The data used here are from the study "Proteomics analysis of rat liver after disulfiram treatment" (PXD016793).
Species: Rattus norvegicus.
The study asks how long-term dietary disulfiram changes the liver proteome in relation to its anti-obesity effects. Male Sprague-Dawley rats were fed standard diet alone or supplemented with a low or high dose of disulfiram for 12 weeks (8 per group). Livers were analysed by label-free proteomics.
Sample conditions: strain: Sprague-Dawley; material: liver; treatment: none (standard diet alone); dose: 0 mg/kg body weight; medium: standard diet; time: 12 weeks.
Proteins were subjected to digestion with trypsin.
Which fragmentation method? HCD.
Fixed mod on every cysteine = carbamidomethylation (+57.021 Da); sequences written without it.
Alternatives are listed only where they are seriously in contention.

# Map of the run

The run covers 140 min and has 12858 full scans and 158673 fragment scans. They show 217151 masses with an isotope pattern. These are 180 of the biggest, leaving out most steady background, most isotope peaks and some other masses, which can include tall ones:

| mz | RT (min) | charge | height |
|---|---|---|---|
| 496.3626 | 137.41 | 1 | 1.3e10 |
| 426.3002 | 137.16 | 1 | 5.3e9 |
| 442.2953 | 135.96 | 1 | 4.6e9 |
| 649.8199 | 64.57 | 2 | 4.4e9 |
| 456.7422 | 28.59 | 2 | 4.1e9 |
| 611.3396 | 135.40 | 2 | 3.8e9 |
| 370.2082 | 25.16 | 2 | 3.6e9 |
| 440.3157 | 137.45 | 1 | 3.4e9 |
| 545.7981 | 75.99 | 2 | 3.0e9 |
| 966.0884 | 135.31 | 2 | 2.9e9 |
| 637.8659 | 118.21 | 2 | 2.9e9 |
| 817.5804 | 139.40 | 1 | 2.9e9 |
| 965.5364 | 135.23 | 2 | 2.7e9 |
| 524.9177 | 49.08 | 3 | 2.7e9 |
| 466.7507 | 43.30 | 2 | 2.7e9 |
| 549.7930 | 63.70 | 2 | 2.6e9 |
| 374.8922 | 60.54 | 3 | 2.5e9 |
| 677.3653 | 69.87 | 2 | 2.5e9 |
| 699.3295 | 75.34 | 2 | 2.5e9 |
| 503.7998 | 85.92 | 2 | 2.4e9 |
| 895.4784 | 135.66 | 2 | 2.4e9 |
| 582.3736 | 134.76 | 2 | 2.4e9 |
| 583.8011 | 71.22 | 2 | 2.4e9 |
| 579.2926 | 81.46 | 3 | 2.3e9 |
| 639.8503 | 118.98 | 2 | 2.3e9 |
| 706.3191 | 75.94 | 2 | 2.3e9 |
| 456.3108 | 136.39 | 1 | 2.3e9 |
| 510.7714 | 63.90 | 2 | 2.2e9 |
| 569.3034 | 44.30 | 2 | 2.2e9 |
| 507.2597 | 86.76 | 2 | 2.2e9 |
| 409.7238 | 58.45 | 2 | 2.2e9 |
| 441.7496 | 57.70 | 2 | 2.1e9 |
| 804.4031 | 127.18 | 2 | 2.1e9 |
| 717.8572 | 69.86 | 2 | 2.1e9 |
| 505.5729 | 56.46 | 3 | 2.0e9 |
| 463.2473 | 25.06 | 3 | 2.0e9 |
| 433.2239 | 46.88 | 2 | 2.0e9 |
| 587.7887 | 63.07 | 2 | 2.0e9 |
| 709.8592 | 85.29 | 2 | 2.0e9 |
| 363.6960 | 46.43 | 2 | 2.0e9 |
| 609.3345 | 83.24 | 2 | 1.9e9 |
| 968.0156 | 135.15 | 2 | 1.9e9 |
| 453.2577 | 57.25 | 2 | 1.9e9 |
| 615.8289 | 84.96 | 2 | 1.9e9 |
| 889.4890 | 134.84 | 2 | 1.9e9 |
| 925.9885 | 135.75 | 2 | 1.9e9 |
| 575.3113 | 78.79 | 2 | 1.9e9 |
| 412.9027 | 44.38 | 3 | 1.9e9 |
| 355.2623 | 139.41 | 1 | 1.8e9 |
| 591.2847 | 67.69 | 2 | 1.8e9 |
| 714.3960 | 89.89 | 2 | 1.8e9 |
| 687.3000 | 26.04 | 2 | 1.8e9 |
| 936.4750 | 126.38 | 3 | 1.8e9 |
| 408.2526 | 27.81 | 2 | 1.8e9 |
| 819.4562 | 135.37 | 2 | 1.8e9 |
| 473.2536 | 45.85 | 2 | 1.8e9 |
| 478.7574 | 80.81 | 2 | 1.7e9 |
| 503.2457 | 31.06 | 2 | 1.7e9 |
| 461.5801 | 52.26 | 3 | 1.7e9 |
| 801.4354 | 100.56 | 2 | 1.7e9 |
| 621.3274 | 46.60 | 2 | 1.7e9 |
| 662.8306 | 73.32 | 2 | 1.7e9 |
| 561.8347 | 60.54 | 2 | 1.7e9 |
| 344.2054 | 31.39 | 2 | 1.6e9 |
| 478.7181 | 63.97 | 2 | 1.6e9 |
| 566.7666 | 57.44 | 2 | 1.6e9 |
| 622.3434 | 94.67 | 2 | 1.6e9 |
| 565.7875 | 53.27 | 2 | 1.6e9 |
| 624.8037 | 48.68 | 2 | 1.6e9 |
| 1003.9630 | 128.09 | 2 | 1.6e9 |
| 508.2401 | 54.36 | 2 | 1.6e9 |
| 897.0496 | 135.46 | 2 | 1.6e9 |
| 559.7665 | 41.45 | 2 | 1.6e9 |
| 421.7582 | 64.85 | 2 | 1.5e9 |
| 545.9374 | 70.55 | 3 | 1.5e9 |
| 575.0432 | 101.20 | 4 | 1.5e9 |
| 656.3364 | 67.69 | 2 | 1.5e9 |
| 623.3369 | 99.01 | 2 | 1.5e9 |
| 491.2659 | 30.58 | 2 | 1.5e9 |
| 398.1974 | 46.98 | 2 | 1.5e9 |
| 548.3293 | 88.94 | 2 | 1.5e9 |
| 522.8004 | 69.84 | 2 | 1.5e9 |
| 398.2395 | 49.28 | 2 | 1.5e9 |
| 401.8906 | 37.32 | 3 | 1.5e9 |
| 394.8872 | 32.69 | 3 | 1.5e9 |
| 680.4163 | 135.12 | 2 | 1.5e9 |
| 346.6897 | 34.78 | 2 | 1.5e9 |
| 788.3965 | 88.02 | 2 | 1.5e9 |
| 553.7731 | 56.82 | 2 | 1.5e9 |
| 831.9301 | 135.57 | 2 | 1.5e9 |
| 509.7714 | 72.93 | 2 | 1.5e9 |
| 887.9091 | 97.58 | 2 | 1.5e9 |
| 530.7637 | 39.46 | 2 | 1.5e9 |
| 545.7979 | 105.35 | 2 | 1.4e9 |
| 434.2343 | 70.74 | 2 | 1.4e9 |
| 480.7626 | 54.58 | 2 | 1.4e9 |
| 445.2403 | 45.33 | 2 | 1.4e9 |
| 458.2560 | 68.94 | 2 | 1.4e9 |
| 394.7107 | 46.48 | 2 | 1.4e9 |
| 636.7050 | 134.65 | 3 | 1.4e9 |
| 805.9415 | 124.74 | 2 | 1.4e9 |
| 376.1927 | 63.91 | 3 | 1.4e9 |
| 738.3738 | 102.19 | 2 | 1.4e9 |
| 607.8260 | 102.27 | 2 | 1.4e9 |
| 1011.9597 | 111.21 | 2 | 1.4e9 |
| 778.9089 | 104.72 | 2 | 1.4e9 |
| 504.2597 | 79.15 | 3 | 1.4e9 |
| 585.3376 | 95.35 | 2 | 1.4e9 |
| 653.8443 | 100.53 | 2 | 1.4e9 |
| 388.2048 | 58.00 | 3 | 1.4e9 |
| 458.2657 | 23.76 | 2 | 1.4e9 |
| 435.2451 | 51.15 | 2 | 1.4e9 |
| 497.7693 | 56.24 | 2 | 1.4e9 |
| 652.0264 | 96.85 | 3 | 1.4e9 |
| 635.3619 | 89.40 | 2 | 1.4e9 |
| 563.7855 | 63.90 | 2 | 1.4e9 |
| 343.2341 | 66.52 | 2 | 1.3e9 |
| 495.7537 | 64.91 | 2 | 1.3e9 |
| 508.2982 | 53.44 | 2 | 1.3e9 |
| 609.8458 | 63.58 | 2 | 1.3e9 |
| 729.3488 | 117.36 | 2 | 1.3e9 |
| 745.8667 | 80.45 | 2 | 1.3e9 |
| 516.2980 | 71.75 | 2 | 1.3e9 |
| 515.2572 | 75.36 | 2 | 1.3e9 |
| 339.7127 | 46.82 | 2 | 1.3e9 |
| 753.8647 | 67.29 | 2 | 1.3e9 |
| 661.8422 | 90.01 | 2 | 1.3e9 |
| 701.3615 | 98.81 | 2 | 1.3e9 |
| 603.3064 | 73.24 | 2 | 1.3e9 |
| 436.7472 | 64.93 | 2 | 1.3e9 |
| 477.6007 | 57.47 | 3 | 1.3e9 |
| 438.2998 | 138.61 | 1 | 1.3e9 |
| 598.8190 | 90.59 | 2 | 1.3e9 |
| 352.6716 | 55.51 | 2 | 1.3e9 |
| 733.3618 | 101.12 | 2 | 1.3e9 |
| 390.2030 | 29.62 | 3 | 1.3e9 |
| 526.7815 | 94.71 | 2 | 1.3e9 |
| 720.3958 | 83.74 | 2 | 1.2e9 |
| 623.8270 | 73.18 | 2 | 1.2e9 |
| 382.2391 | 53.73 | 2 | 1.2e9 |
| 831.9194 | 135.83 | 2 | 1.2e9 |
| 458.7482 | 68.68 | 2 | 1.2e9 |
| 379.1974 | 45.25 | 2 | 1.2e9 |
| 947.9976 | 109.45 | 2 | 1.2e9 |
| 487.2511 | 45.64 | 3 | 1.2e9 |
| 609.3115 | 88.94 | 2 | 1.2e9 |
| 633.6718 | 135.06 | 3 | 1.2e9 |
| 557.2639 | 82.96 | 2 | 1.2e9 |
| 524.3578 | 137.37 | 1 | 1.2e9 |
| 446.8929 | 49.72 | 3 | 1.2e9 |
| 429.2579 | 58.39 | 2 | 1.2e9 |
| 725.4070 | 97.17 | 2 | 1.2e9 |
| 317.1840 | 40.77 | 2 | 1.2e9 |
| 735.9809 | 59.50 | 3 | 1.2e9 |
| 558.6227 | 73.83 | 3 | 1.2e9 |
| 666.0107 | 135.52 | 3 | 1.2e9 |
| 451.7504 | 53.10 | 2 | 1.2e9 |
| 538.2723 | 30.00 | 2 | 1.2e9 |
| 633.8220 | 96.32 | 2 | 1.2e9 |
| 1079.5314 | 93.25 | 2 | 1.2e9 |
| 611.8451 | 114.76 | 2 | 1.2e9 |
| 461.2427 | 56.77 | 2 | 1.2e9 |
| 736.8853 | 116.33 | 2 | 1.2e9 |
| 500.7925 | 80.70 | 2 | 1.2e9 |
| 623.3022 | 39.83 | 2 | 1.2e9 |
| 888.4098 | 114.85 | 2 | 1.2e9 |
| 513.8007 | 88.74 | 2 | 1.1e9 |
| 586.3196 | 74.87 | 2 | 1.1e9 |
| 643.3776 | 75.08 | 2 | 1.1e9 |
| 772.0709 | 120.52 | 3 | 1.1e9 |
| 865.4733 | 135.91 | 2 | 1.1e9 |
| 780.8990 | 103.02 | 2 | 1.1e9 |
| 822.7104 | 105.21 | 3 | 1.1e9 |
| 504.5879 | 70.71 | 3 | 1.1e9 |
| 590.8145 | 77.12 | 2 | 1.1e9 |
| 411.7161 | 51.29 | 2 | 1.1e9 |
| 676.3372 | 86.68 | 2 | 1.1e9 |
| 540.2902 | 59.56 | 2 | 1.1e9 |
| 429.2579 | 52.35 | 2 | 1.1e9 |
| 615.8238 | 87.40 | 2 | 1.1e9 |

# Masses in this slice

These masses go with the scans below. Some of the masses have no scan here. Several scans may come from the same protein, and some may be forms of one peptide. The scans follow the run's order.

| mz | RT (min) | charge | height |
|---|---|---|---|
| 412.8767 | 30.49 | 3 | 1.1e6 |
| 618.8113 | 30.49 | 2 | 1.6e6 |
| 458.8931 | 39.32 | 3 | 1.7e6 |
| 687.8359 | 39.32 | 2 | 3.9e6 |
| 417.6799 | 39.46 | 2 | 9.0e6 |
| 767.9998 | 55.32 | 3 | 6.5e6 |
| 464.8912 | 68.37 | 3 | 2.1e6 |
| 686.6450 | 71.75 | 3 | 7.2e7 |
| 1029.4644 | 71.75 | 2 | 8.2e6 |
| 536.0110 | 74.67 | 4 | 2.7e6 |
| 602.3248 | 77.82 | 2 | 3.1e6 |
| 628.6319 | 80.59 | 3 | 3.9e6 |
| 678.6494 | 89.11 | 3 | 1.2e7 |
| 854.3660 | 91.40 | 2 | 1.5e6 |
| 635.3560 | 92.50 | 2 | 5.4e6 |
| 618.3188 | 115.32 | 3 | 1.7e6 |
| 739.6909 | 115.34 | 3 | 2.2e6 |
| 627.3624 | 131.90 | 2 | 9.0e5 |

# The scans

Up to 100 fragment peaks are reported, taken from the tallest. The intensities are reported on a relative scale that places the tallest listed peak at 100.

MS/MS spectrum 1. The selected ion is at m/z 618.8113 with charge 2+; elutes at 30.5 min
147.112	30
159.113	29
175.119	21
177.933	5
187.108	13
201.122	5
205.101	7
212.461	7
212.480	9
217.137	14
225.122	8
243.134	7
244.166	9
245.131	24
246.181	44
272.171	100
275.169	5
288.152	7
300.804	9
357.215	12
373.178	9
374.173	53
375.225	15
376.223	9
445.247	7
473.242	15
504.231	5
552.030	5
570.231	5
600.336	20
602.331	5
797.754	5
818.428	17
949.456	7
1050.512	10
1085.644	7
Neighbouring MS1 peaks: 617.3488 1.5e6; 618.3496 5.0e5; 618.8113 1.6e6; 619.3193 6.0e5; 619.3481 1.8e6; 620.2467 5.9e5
What each peak is: 147.112 y1, 159.113 a2, 187.108 b2, 244.166 y2, 288.152 b3, 818.428 y7, 949.456 y8, 1050.512 y9
Suggested sequence: SVTMSETEKPK
Confidence: almost certain
Other possibilities: none

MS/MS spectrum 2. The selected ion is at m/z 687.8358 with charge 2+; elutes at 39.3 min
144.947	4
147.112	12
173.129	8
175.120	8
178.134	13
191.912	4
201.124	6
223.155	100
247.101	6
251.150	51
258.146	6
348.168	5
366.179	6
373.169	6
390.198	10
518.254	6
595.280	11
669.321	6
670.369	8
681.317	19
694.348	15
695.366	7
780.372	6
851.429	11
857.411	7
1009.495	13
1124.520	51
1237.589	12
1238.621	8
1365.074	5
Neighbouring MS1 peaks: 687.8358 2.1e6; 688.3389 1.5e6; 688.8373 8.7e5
What each peak is: 147.112 y1, 223.155 a2, 251.150 b2, 258.146 y2-H2O, 348.168 b3-H2O, 366.179 b3, 373.169 y3-NH3, 390.198 y3, 518.254 y4, 595.280 b6, 681.317 y5, 694.348 b7, 851.429 y7, 857.411 b8, 1009.495 y9, 1124.520 y10, 1237.589 y11
Suggested sequence: HIDSAAVYQNEK
Confidence: almost certain
Other possibilities: none

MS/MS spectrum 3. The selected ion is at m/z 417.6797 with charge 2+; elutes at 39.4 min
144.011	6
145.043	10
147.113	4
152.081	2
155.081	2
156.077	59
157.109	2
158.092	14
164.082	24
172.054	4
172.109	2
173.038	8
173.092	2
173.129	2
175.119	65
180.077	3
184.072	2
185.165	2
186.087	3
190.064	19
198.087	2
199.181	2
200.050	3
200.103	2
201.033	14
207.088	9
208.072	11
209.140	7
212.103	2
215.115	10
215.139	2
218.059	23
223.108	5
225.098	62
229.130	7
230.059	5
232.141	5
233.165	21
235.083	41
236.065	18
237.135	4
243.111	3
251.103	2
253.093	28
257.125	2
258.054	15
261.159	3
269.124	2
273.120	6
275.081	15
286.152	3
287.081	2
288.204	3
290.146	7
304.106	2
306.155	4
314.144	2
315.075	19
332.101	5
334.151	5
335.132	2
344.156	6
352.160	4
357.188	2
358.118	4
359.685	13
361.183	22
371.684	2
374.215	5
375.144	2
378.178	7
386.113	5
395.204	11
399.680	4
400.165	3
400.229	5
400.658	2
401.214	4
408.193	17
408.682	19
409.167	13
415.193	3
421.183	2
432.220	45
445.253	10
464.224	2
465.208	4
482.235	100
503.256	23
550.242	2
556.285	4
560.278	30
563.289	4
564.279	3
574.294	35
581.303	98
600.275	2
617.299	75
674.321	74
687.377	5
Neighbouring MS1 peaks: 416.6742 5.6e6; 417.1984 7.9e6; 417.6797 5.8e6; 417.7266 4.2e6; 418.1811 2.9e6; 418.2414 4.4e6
What each peak is: 157.109 y1-H2O, 158.092 y1-NH3, 175.119 y1, 190.064 a2, 200.050 b2-H2O, 218.059 b2, 273.120 y2-NH3, 290.146 y2, 304.106 a3, 315.075 b3-NH3, 332.101 b3, 409.167 precursor-NH3^2, 503.256 y4, 600.275 y5-NH3, 617.299 y5
Suggested sequence: GCNVNDR
Confidence: more likely than not
Other possibilities: none

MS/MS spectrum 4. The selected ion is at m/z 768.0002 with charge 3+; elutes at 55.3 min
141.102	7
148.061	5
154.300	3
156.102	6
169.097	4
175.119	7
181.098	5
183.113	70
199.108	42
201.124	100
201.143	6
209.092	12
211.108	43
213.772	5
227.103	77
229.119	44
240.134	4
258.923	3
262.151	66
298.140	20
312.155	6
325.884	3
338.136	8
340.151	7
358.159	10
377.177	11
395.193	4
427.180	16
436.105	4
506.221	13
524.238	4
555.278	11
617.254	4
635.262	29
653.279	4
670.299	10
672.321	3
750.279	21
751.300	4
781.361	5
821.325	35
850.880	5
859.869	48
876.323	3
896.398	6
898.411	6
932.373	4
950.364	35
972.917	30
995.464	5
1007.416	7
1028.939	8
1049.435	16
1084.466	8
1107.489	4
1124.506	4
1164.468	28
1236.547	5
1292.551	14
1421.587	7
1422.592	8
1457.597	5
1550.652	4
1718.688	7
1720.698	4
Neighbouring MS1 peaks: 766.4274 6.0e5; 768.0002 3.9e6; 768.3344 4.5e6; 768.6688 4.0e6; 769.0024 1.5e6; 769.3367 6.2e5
What each peak is: 141.102 PA-CO internal, 169.097 PA internal, 175.119 y1, 199.108 EP-CO internal, 201.124 a2, 209.092 EP-H2O internal, 211.108 b2-H2O, 227.103 EP internal, 229.119 b2, 262.151 y2, 298.140 EPA internal, 340.151 b3-H2O, 358.159 b3, 377.177 y3, 395.193 PEPA internal, 427.180 EPAE internal, 506.221 y4, 524.238 PEPAE internal, 555.278 PAEEK internal, 617.254 y5-H2O, 635.262 y5, 653.279 PEPAEE internal, 670.299 PAEEKD internal, 750.279 y6, 821.325 y7, 859.869 y15^2, 950.364 y8, 972.917 y17^2, 1049.435 y9, 1164.468 y10, 1292.551 y11, 1421.587 y12, 1422.592 y12 M+1, 1550.652 y13
Suggested sequence: EVEPEPAEEKDVEADEEDSR
Confidence: almost certain
Other possibilities: none

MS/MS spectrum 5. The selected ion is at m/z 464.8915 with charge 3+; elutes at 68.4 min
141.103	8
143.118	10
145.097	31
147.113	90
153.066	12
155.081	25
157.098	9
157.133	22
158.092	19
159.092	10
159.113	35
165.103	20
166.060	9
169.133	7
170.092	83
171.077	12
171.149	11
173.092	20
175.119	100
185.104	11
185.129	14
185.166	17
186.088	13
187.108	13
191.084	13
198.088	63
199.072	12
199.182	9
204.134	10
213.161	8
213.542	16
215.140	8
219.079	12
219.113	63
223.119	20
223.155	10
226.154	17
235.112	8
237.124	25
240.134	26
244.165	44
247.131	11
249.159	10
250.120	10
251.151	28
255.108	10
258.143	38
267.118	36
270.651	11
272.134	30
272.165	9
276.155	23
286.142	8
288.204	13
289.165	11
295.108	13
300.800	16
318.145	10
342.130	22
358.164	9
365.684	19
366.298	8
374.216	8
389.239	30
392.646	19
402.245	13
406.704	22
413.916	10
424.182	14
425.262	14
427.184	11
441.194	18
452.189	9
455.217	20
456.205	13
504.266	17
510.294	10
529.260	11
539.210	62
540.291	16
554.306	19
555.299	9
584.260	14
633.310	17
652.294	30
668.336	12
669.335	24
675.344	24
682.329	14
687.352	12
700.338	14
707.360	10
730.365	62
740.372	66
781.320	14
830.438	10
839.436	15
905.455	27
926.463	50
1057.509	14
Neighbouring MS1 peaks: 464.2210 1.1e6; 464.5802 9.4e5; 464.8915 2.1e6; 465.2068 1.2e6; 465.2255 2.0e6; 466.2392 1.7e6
What each peak is: 145.097 a2, 155.081 b2-H2O, 158.092 y1-NH3, 173.092 b2, 175.119 y1, 240.134 SVA-H2O internal, 258.143 SVA internal, 286.142 VAD internal, 288.204 y2, 318.145 b3-H2O, 425.262 y3, 529.260 y9^2, 554.306 y4, 669.335 y5, 740.372 y6, 839.436 y7, 926.463 y8, 1057.509 y9
Suggested sequence: ATYMSVADEHLR
Confidence: almost certain
Other possibilities: none

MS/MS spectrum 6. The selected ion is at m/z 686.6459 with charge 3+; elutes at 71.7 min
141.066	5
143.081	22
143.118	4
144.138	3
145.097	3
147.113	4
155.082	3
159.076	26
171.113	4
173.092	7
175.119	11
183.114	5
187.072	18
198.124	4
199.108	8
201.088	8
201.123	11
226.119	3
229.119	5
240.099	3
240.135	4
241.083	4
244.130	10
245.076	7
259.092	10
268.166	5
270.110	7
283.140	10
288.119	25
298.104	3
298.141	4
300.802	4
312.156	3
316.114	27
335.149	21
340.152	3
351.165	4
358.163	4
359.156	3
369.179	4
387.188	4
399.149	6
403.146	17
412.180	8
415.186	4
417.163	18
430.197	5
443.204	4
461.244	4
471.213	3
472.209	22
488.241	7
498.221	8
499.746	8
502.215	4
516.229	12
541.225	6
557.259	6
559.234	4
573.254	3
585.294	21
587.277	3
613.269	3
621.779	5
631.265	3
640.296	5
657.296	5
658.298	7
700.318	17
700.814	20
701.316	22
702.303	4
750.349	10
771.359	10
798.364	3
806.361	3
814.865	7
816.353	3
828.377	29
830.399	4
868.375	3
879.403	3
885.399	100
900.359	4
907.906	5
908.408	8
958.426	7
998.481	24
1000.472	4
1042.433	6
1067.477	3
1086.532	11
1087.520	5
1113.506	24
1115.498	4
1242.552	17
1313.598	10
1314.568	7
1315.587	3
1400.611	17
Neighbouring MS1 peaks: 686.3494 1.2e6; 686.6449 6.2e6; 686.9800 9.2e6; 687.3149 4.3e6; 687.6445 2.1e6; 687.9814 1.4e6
What each peak is: 141.066 TG-H2O internal, 143.081 b2, 143.118 LG-CO internal, 145.097 AT-CO internal, 155.082 AT-H2O internal, 159.076 TG internal, 171.113 LG internal, 173.092 AT internal, 175.119 y1, 187.072 GE internal, 201.088 AE internal, 201.123 EV-CO internal, 226.119 b3-H2O, 229.119 EV internal, 241.083 EE-H2O internal, 244.130 b3, 245.076 ED internal, 259.092 EE internal, 270.110 TGE-H2O internal, 283.140 b4-H2O, 288.119 TGE internal, 298.104 GEE-H2O internal, 316.114 GEE internal, 335.149 y2, 340.152 EEV-H2O internal, 358.163 EEV internal, 359.156 ATGE internal, 387.188 EVSA internal, 403.146 SAED internal, 412.180 b5-H2O, 417.163 TGEE internal, 430.197 b5, 443.204 y8^2, 472.209 y3, 499.746 y9^2, 541.225 b6-H2O, 557.259 y10^2, 559.234 b6, 585.294 y4, 613.269 y11-NH3^2, 621.779 y11^2, 640.296 b7-H2O, 657.296 y12^2, 658.298 b7, 700.318 y5, 700.814 y13^2, 701.316 y13^2 M+1, 750.349 y14^2, 771.359 y6, 798.364 b9-H2O, 806.361 y15-NH3^2, 814.865 y15^2, 828.377 y7, 868.375 y8-NH3, 879.403 y16^2, 885.399 y8, 907.906 y17^2, 908.408 y17^2 M+1, 958.426 y18^2, 998.481 y9, 1042.433 b11-H2O, 1113.506 y10, 1242.552 y11, 1313.598 y12, 1400.611 y13
Suggested sequence: AATGEEVSAEDLGGADLHCR
Confidence: almost certain
Other possibilities: none

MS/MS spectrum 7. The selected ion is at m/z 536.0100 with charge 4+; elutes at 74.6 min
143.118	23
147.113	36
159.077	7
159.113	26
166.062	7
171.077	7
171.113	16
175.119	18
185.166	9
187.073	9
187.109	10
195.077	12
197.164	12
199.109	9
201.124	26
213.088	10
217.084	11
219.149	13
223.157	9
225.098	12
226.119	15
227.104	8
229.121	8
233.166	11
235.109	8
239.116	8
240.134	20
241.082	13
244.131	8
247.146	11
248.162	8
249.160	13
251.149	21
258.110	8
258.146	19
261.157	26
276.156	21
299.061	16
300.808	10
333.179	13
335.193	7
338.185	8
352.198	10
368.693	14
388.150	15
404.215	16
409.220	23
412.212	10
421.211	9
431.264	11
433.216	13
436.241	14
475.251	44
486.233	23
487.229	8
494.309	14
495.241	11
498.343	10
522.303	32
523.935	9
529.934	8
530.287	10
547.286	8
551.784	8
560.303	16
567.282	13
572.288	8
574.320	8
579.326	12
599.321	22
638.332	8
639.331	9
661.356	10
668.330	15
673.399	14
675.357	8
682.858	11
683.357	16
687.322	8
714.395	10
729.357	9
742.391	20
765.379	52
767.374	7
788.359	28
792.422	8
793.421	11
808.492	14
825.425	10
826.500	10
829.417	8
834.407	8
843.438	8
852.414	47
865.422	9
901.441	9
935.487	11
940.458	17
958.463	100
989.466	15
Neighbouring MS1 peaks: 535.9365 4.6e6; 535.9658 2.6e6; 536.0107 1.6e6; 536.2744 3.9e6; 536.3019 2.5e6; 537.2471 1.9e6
What each peak is: 147.113 y1, 229.121 y5-H2O^2, 240.134 b2-H2O, 258.146 b2, 276.156 y2, 333.179 y3, 404.215 y4, 421.211 b3, 475.251 y5, 574.320 y6, 661.356 y7, 901.441 y9-H2O, 958.463 y10-H2O
Suggested sequence: EKYPYHSFIGEESVAAGEK
Confidence: almost certain
Other possibilities: none
Further peaks fit a co-eluting peptide: QEFVIHSPTMTSTK [z=3] - 248.162 y2, 258.110 b2, 335.193 y3, 436.241 y4, 567.282 y5, 668.330 y6, 765.379 y7, 852.414 y8

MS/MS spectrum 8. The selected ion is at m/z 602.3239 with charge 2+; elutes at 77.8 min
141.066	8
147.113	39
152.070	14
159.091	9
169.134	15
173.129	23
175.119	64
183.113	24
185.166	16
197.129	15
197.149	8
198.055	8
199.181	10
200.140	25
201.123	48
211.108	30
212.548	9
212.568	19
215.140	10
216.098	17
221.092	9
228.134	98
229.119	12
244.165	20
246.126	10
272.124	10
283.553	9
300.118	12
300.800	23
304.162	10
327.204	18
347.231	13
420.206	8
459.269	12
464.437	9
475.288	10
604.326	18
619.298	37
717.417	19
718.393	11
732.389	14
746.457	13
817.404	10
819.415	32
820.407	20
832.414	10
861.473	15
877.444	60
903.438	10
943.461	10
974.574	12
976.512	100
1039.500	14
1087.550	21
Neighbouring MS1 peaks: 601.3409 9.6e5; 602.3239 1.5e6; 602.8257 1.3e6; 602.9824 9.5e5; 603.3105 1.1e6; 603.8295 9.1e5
What each peak is: 147.113 y1, 173.129 SL-CO internal, 183.113 SL-H2O internal, 200.140 a2, 201.123 SL internal, 211.108 b2-NH3, 216.098 QS internal, 228.134 b2, 327.204 b3, 347.231 y3, 475.288 y4, 604.326 y5, 717.417 y6, 877.444 y7, 976.512 y8, 1087.550 y9-NH3
Suggested sequence: VQVCLEQSLK
Confidence: almost certain
Other possibilities: none

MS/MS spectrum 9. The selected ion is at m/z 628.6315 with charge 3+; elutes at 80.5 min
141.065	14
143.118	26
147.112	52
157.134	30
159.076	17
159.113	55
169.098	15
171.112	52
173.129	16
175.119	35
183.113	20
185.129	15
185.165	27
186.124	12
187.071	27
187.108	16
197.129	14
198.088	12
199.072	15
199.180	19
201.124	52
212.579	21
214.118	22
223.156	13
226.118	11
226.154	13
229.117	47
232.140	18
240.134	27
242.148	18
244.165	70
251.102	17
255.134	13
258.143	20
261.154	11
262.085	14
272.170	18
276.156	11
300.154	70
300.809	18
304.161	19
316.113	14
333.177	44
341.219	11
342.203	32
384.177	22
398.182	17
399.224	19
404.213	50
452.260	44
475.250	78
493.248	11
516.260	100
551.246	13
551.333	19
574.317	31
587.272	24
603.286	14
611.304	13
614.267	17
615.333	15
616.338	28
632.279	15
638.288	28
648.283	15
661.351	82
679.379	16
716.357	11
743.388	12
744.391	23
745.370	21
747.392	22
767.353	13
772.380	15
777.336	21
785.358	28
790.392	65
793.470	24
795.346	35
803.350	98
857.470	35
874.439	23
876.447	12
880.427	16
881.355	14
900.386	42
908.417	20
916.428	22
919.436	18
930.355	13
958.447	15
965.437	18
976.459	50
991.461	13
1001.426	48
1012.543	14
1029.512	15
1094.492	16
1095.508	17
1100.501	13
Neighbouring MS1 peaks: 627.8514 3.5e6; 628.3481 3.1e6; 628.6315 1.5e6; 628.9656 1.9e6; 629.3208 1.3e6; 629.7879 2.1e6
Against scan 7, this peptide measures about 257.14 Da lighter. The peaks in common include scan 7's y1, y2, y3, y4, y5, y6 and y7.
What each peak is: 147.112 y1, 242.148 VAA internal, 258.143 y2-H2O, 276.156 y2, 316.113 GEE internal, 333.177 y3, 398.182 b6^2, 404.213 y4, 475.250 y5, 574.317 y6, 632.279 PYHSF internal, 648.283 b5, 661.351 y7, 745.370 PYHSFI internal, 767.353 b14-H2O^2, 772.380 y8-H2O, 777.336 b6-H2O, 790.392 y8, 795.346 b6, 908.417 b7, 919.436 y9, 958.447 y10-H2O, 976.459 y10, 1094.492 b9
Suggested sequence: YPYHSFIGEESVAAGEK
Confidence: almost certain
Other possibilities: none
Further peaks fit a co-eluting peptide: VAEVLQVPPM[Oxidation]R [z=2] - 171.112 b2, 175.119 y1, 300.154 b3, 399.224 b4, 516.260 y4, 743.388 y6

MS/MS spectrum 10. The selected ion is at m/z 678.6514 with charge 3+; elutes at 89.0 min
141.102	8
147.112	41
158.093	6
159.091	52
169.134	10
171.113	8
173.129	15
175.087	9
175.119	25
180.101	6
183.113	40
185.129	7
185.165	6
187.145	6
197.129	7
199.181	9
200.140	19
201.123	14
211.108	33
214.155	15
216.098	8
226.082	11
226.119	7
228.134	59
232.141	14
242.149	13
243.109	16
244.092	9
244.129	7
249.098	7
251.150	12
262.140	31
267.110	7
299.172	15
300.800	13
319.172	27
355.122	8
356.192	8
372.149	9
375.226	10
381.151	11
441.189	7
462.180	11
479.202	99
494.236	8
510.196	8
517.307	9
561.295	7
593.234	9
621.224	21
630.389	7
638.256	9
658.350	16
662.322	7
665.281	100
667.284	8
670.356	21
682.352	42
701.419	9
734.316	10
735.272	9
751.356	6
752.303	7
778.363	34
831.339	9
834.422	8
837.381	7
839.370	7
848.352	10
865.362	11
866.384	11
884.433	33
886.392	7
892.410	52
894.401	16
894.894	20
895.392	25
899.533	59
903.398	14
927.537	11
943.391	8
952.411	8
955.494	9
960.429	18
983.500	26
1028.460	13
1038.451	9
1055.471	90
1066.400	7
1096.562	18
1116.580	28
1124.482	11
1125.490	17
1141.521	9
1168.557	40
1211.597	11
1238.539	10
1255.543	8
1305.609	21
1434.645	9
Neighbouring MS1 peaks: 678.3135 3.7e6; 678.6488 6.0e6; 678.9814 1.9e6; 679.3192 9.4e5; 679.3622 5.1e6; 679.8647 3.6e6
What each peak is: no ion series assigned
Suggested sequence: no peptide assigned
Seems to contain ions of: QLGCPTAITAIGR [z=2] - 175.119 y1, 232.141 y2, 242.149 b2, 299.172 b3, 517.307 y5, 630.389 y6, 899.533 y9, 1116.580 y11

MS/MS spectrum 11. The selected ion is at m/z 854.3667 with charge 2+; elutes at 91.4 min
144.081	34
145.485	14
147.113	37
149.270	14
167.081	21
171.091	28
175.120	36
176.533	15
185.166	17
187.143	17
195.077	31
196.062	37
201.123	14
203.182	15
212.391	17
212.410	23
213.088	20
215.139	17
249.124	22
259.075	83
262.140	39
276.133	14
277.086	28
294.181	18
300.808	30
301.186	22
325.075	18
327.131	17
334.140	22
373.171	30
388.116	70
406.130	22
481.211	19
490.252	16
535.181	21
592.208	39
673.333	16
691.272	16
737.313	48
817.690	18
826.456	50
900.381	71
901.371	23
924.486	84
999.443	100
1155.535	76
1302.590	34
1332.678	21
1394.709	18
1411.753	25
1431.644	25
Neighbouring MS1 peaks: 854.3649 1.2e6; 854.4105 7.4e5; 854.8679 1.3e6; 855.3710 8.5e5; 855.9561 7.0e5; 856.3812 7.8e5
What each peak is: 147.113 y1, 213.088 b2-CH4SO, 259.075 b2-H2O, 262.140 y2, 277.086 b2, 334.140 EFG internal, 373.171 y3-H2O, 388.116 b3-H2O, 406.130 b3, 490.252 y4, 535.181 b4-H2O, 592.208 b5-H2O, 691.272 b6-H2O, 737.313 y6, 900.381 y7, 999.443 y8, 1155.535 y10, 1302.590 y11, 1431.644 y12
Suggested sequence: EM[Oxidation]EFGVVYSCVEDK
Confidence: almost certain
Other possibilities: none

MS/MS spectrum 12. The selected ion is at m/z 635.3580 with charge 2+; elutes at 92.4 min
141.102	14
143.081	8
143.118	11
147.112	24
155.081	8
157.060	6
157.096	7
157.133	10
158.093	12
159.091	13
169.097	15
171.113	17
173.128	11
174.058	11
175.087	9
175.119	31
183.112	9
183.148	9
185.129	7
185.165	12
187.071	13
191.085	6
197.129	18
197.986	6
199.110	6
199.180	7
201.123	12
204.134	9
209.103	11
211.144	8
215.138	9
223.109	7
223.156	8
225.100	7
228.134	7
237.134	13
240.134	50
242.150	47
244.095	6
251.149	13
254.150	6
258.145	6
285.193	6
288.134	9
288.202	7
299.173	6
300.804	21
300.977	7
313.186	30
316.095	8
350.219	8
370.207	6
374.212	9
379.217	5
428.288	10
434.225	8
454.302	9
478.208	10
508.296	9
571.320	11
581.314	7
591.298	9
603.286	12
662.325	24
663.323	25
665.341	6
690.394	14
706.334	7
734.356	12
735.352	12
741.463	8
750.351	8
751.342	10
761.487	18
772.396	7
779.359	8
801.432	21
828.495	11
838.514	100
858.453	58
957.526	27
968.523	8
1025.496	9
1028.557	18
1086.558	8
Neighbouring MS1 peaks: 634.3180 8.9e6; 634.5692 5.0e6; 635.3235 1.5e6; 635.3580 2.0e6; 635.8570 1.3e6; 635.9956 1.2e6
What each peak is: 143.081 b2, 147.112 y1, 228.134 AVG internal, 242.150 b3, 254.150 VGP internal, 285.193 a4, 313.186 b4, 478.208 y4, 591.298 y5, 801.432 y7, 858.453 y8, 957.526 y9, 1028.557 y10
Suggested sequence: AAVAVGPLLSEDK
Confidence: almost certain
Other possibilities: none

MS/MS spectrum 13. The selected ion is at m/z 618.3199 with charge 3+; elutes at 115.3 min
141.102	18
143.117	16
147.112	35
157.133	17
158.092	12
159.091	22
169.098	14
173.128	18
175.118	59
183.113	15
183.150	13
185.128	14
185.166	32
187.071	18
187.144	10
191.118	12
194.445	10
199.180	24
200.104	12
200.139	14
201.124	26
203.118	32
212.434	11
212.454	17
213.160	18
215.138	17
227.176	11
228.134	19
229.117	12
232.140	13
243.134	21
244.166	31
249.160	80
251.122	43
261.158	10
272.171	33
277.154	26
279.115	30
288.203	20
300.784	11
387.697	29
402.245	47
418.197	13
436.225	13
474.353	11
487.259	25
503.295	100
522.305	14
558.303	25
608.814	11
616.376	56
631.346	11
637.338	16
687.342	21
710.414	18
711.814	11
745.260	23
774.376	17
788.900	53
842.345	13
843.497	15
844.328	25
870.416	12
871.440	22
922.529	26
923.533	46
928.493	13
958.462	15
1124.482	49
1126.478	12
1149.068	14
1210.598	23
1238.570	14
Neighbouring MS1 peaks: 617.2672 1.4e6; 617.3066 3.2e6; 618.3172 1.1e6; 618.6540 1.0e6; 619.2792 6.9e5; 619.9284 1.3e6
What each peak is: 158.092 y1-NH3, 175.118 y1, 228.134 GGI internal, 232.140 y2, 249.160 a2, 277.154 b2, 402.245 y4, 503.295 y5, 616.376 y6, 631.346 y13^2, 788.900 y16^2, 842.345 b7, 843.497 y9, 1124.482 b11
Suggested sequence: LYGEEEVPAGGIITGIGR + a sodium ion in place of a proton (+21.982 Da) (site open)
Confidence: highly likely
Other possibilities: none

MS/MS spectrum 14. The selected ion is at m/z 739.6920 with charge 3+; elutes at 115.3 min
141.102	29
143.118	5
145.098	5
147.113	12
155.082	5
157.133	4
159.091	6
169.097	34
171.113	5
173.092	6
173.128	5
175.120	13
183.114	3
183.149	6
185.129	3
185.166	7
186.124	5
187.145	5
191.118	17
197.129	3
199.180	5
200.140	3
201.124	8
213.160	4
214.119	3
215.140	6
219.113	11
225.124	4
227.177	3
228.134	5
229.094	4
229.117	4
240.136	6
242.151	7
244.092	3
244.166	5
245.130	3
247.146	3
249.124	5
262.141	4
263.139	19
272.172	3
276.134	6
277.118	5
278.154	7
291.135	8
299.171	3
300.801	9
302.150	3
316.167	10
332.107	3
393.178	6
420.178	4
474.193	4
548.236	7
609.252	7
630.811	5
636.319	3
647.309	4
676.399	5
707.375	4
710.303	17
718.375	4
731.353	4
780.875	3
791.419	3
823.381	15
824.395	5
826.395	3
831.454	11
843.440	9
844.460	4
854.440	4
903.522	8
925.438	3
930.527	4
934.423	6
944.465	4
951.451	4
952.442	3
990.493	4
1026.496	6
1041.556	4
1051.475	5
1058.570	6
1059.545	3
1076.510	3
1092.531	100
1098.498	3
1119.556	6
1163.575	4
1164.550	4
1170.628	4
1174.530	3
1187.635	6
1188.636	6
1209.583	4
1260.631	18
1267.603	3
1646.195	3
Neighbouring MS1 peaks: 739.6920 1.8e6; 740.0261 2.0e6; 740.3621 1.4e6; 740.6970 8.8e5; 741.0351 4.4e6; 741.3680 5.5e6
What each peak is: 147.113 y1, 278.154 y2, 393.178 y3, 609.252 y5, 710.303 y6, 823.381 y7, 843.440 b7, 934.423 y8-NH3, 951.451 y8, 990.493 b8, 1098.498 y9, 1119.556 b9
Suggested sequence: IKENMQVFEFQLTSEDMK
Confidence: highly likely
Other possibilities: none

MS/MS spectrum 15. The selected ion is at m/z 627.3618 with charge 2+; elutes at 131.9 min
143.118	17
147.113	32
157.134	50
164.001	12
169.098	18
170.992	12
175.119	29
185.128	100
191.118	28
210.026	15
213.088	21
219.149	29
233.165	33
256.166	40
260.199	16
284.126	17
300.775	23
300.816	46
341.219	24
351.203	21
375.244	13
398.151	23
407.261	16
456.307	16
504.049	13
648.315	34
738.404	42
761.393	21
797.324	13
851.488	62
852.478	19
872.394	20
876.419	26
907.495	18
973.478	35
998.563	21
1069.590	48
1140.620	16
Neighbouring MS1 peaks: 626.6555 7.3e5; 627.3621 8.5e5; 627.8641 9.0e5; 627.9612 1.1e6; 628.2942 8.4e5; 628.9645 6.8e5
What each peak is: 147.113 y1, 157.134 a2, 185.128 b2, 256.166 b3, 260.199 y2, 407.261 y3, 738.404 y6, 851.488 y7, 998.563 y8, 1069.590 y9, 1140.620 y10
Suggested sequence: LAAFLETTFLK
Confidence: almost certain
Other possibilities: none

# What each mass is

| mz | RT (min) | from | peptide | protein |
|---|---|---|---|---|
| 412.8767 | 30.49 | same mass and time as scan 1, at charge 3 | SVTMSETEKPK | Zc3h11a |
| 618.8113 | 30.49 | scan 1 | SVTMSETEKPK | Zc3h11a |
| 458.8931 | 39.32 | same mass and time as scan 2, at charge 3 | HIDSAAVYQNEK | Akr1c1 |
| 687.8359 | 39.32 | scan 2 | HIDSAAVYQNEK | Akr1c1 |
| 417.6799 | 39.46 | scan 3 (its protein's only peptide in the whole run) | GCNVNDR (uncertain) | Clip4, if the peptide is right (rests on one peptide) |
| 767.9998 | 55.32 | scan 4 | EVEPEPAEEKDVEADEEDSR | Eif2s2 |
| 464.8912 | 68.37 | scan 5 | ATYMSVADEHLR | Ttyh2 |
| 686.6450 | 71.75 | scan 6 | AATGEEVSAEDLGGADLHCR | Mccc2 |
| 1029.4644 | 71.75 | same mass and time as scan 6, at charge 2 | AATGEEVSAEDLGGADLHCR | Mccc2 |
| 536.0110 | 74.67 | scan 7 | EKYPYHSFIGEESVAAGEK | a variant or close relative of Impa1 |
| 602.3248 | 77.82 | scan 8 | VQVCLEQSLK | Akr1c1 |
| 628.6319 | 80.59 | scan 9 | YPYHSFIGEESVAAGEK | a variant or close relative of Impa1 |
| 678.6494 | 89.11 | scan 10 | unlabelled | - |
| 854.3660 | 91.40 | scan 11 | EM[Oxidation]EFGVVYSCVEDK | Impa1 |
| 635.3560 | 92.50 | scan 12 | AAVAVGPLLSEDK | Zc3h11a |
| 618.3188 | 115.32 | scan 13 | LYGEEEVPAGGIITGIGR, carrying a sodium ion in place of a proton (+21.982 Da) at an undetermined site | Mccc2 |
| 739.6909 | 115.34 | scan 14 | IKENMQVFEFQLTSEDMK | Akr1c1 |
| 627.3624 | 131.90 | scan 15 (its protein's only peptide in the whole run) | LAAFLETTFLK | Nrbp2 (rests on one peptide) |

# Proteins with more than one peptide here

- Scans 1 and 12: 2 peptides of C3H1-type domain-containing protein (Zc3h11a, A0ABK0LL44). These scans cover residues 697-720 of its 807 residues.
- Scans 2, 8 and 14: 3 peptides of Aldo-keto reductase family 1, member C1 (Akr1c1, Q3MHS3). These scans cover residues 48-59, 95-104 and 277-294 of its 323 residues.
- Scans 6 and 13: 2 peptides of Methylcrotonoyl-CoA carboxylase beta chain, mitochondrial (Mccc2, Q5XIT9). These scans cover residues 108-125 and 249-268 of its 563 residues.
- Scans 7, 9 and 11: 3 peptides of Inositol monophosphatase 1 (Impa1, P97697) or of its close relatives.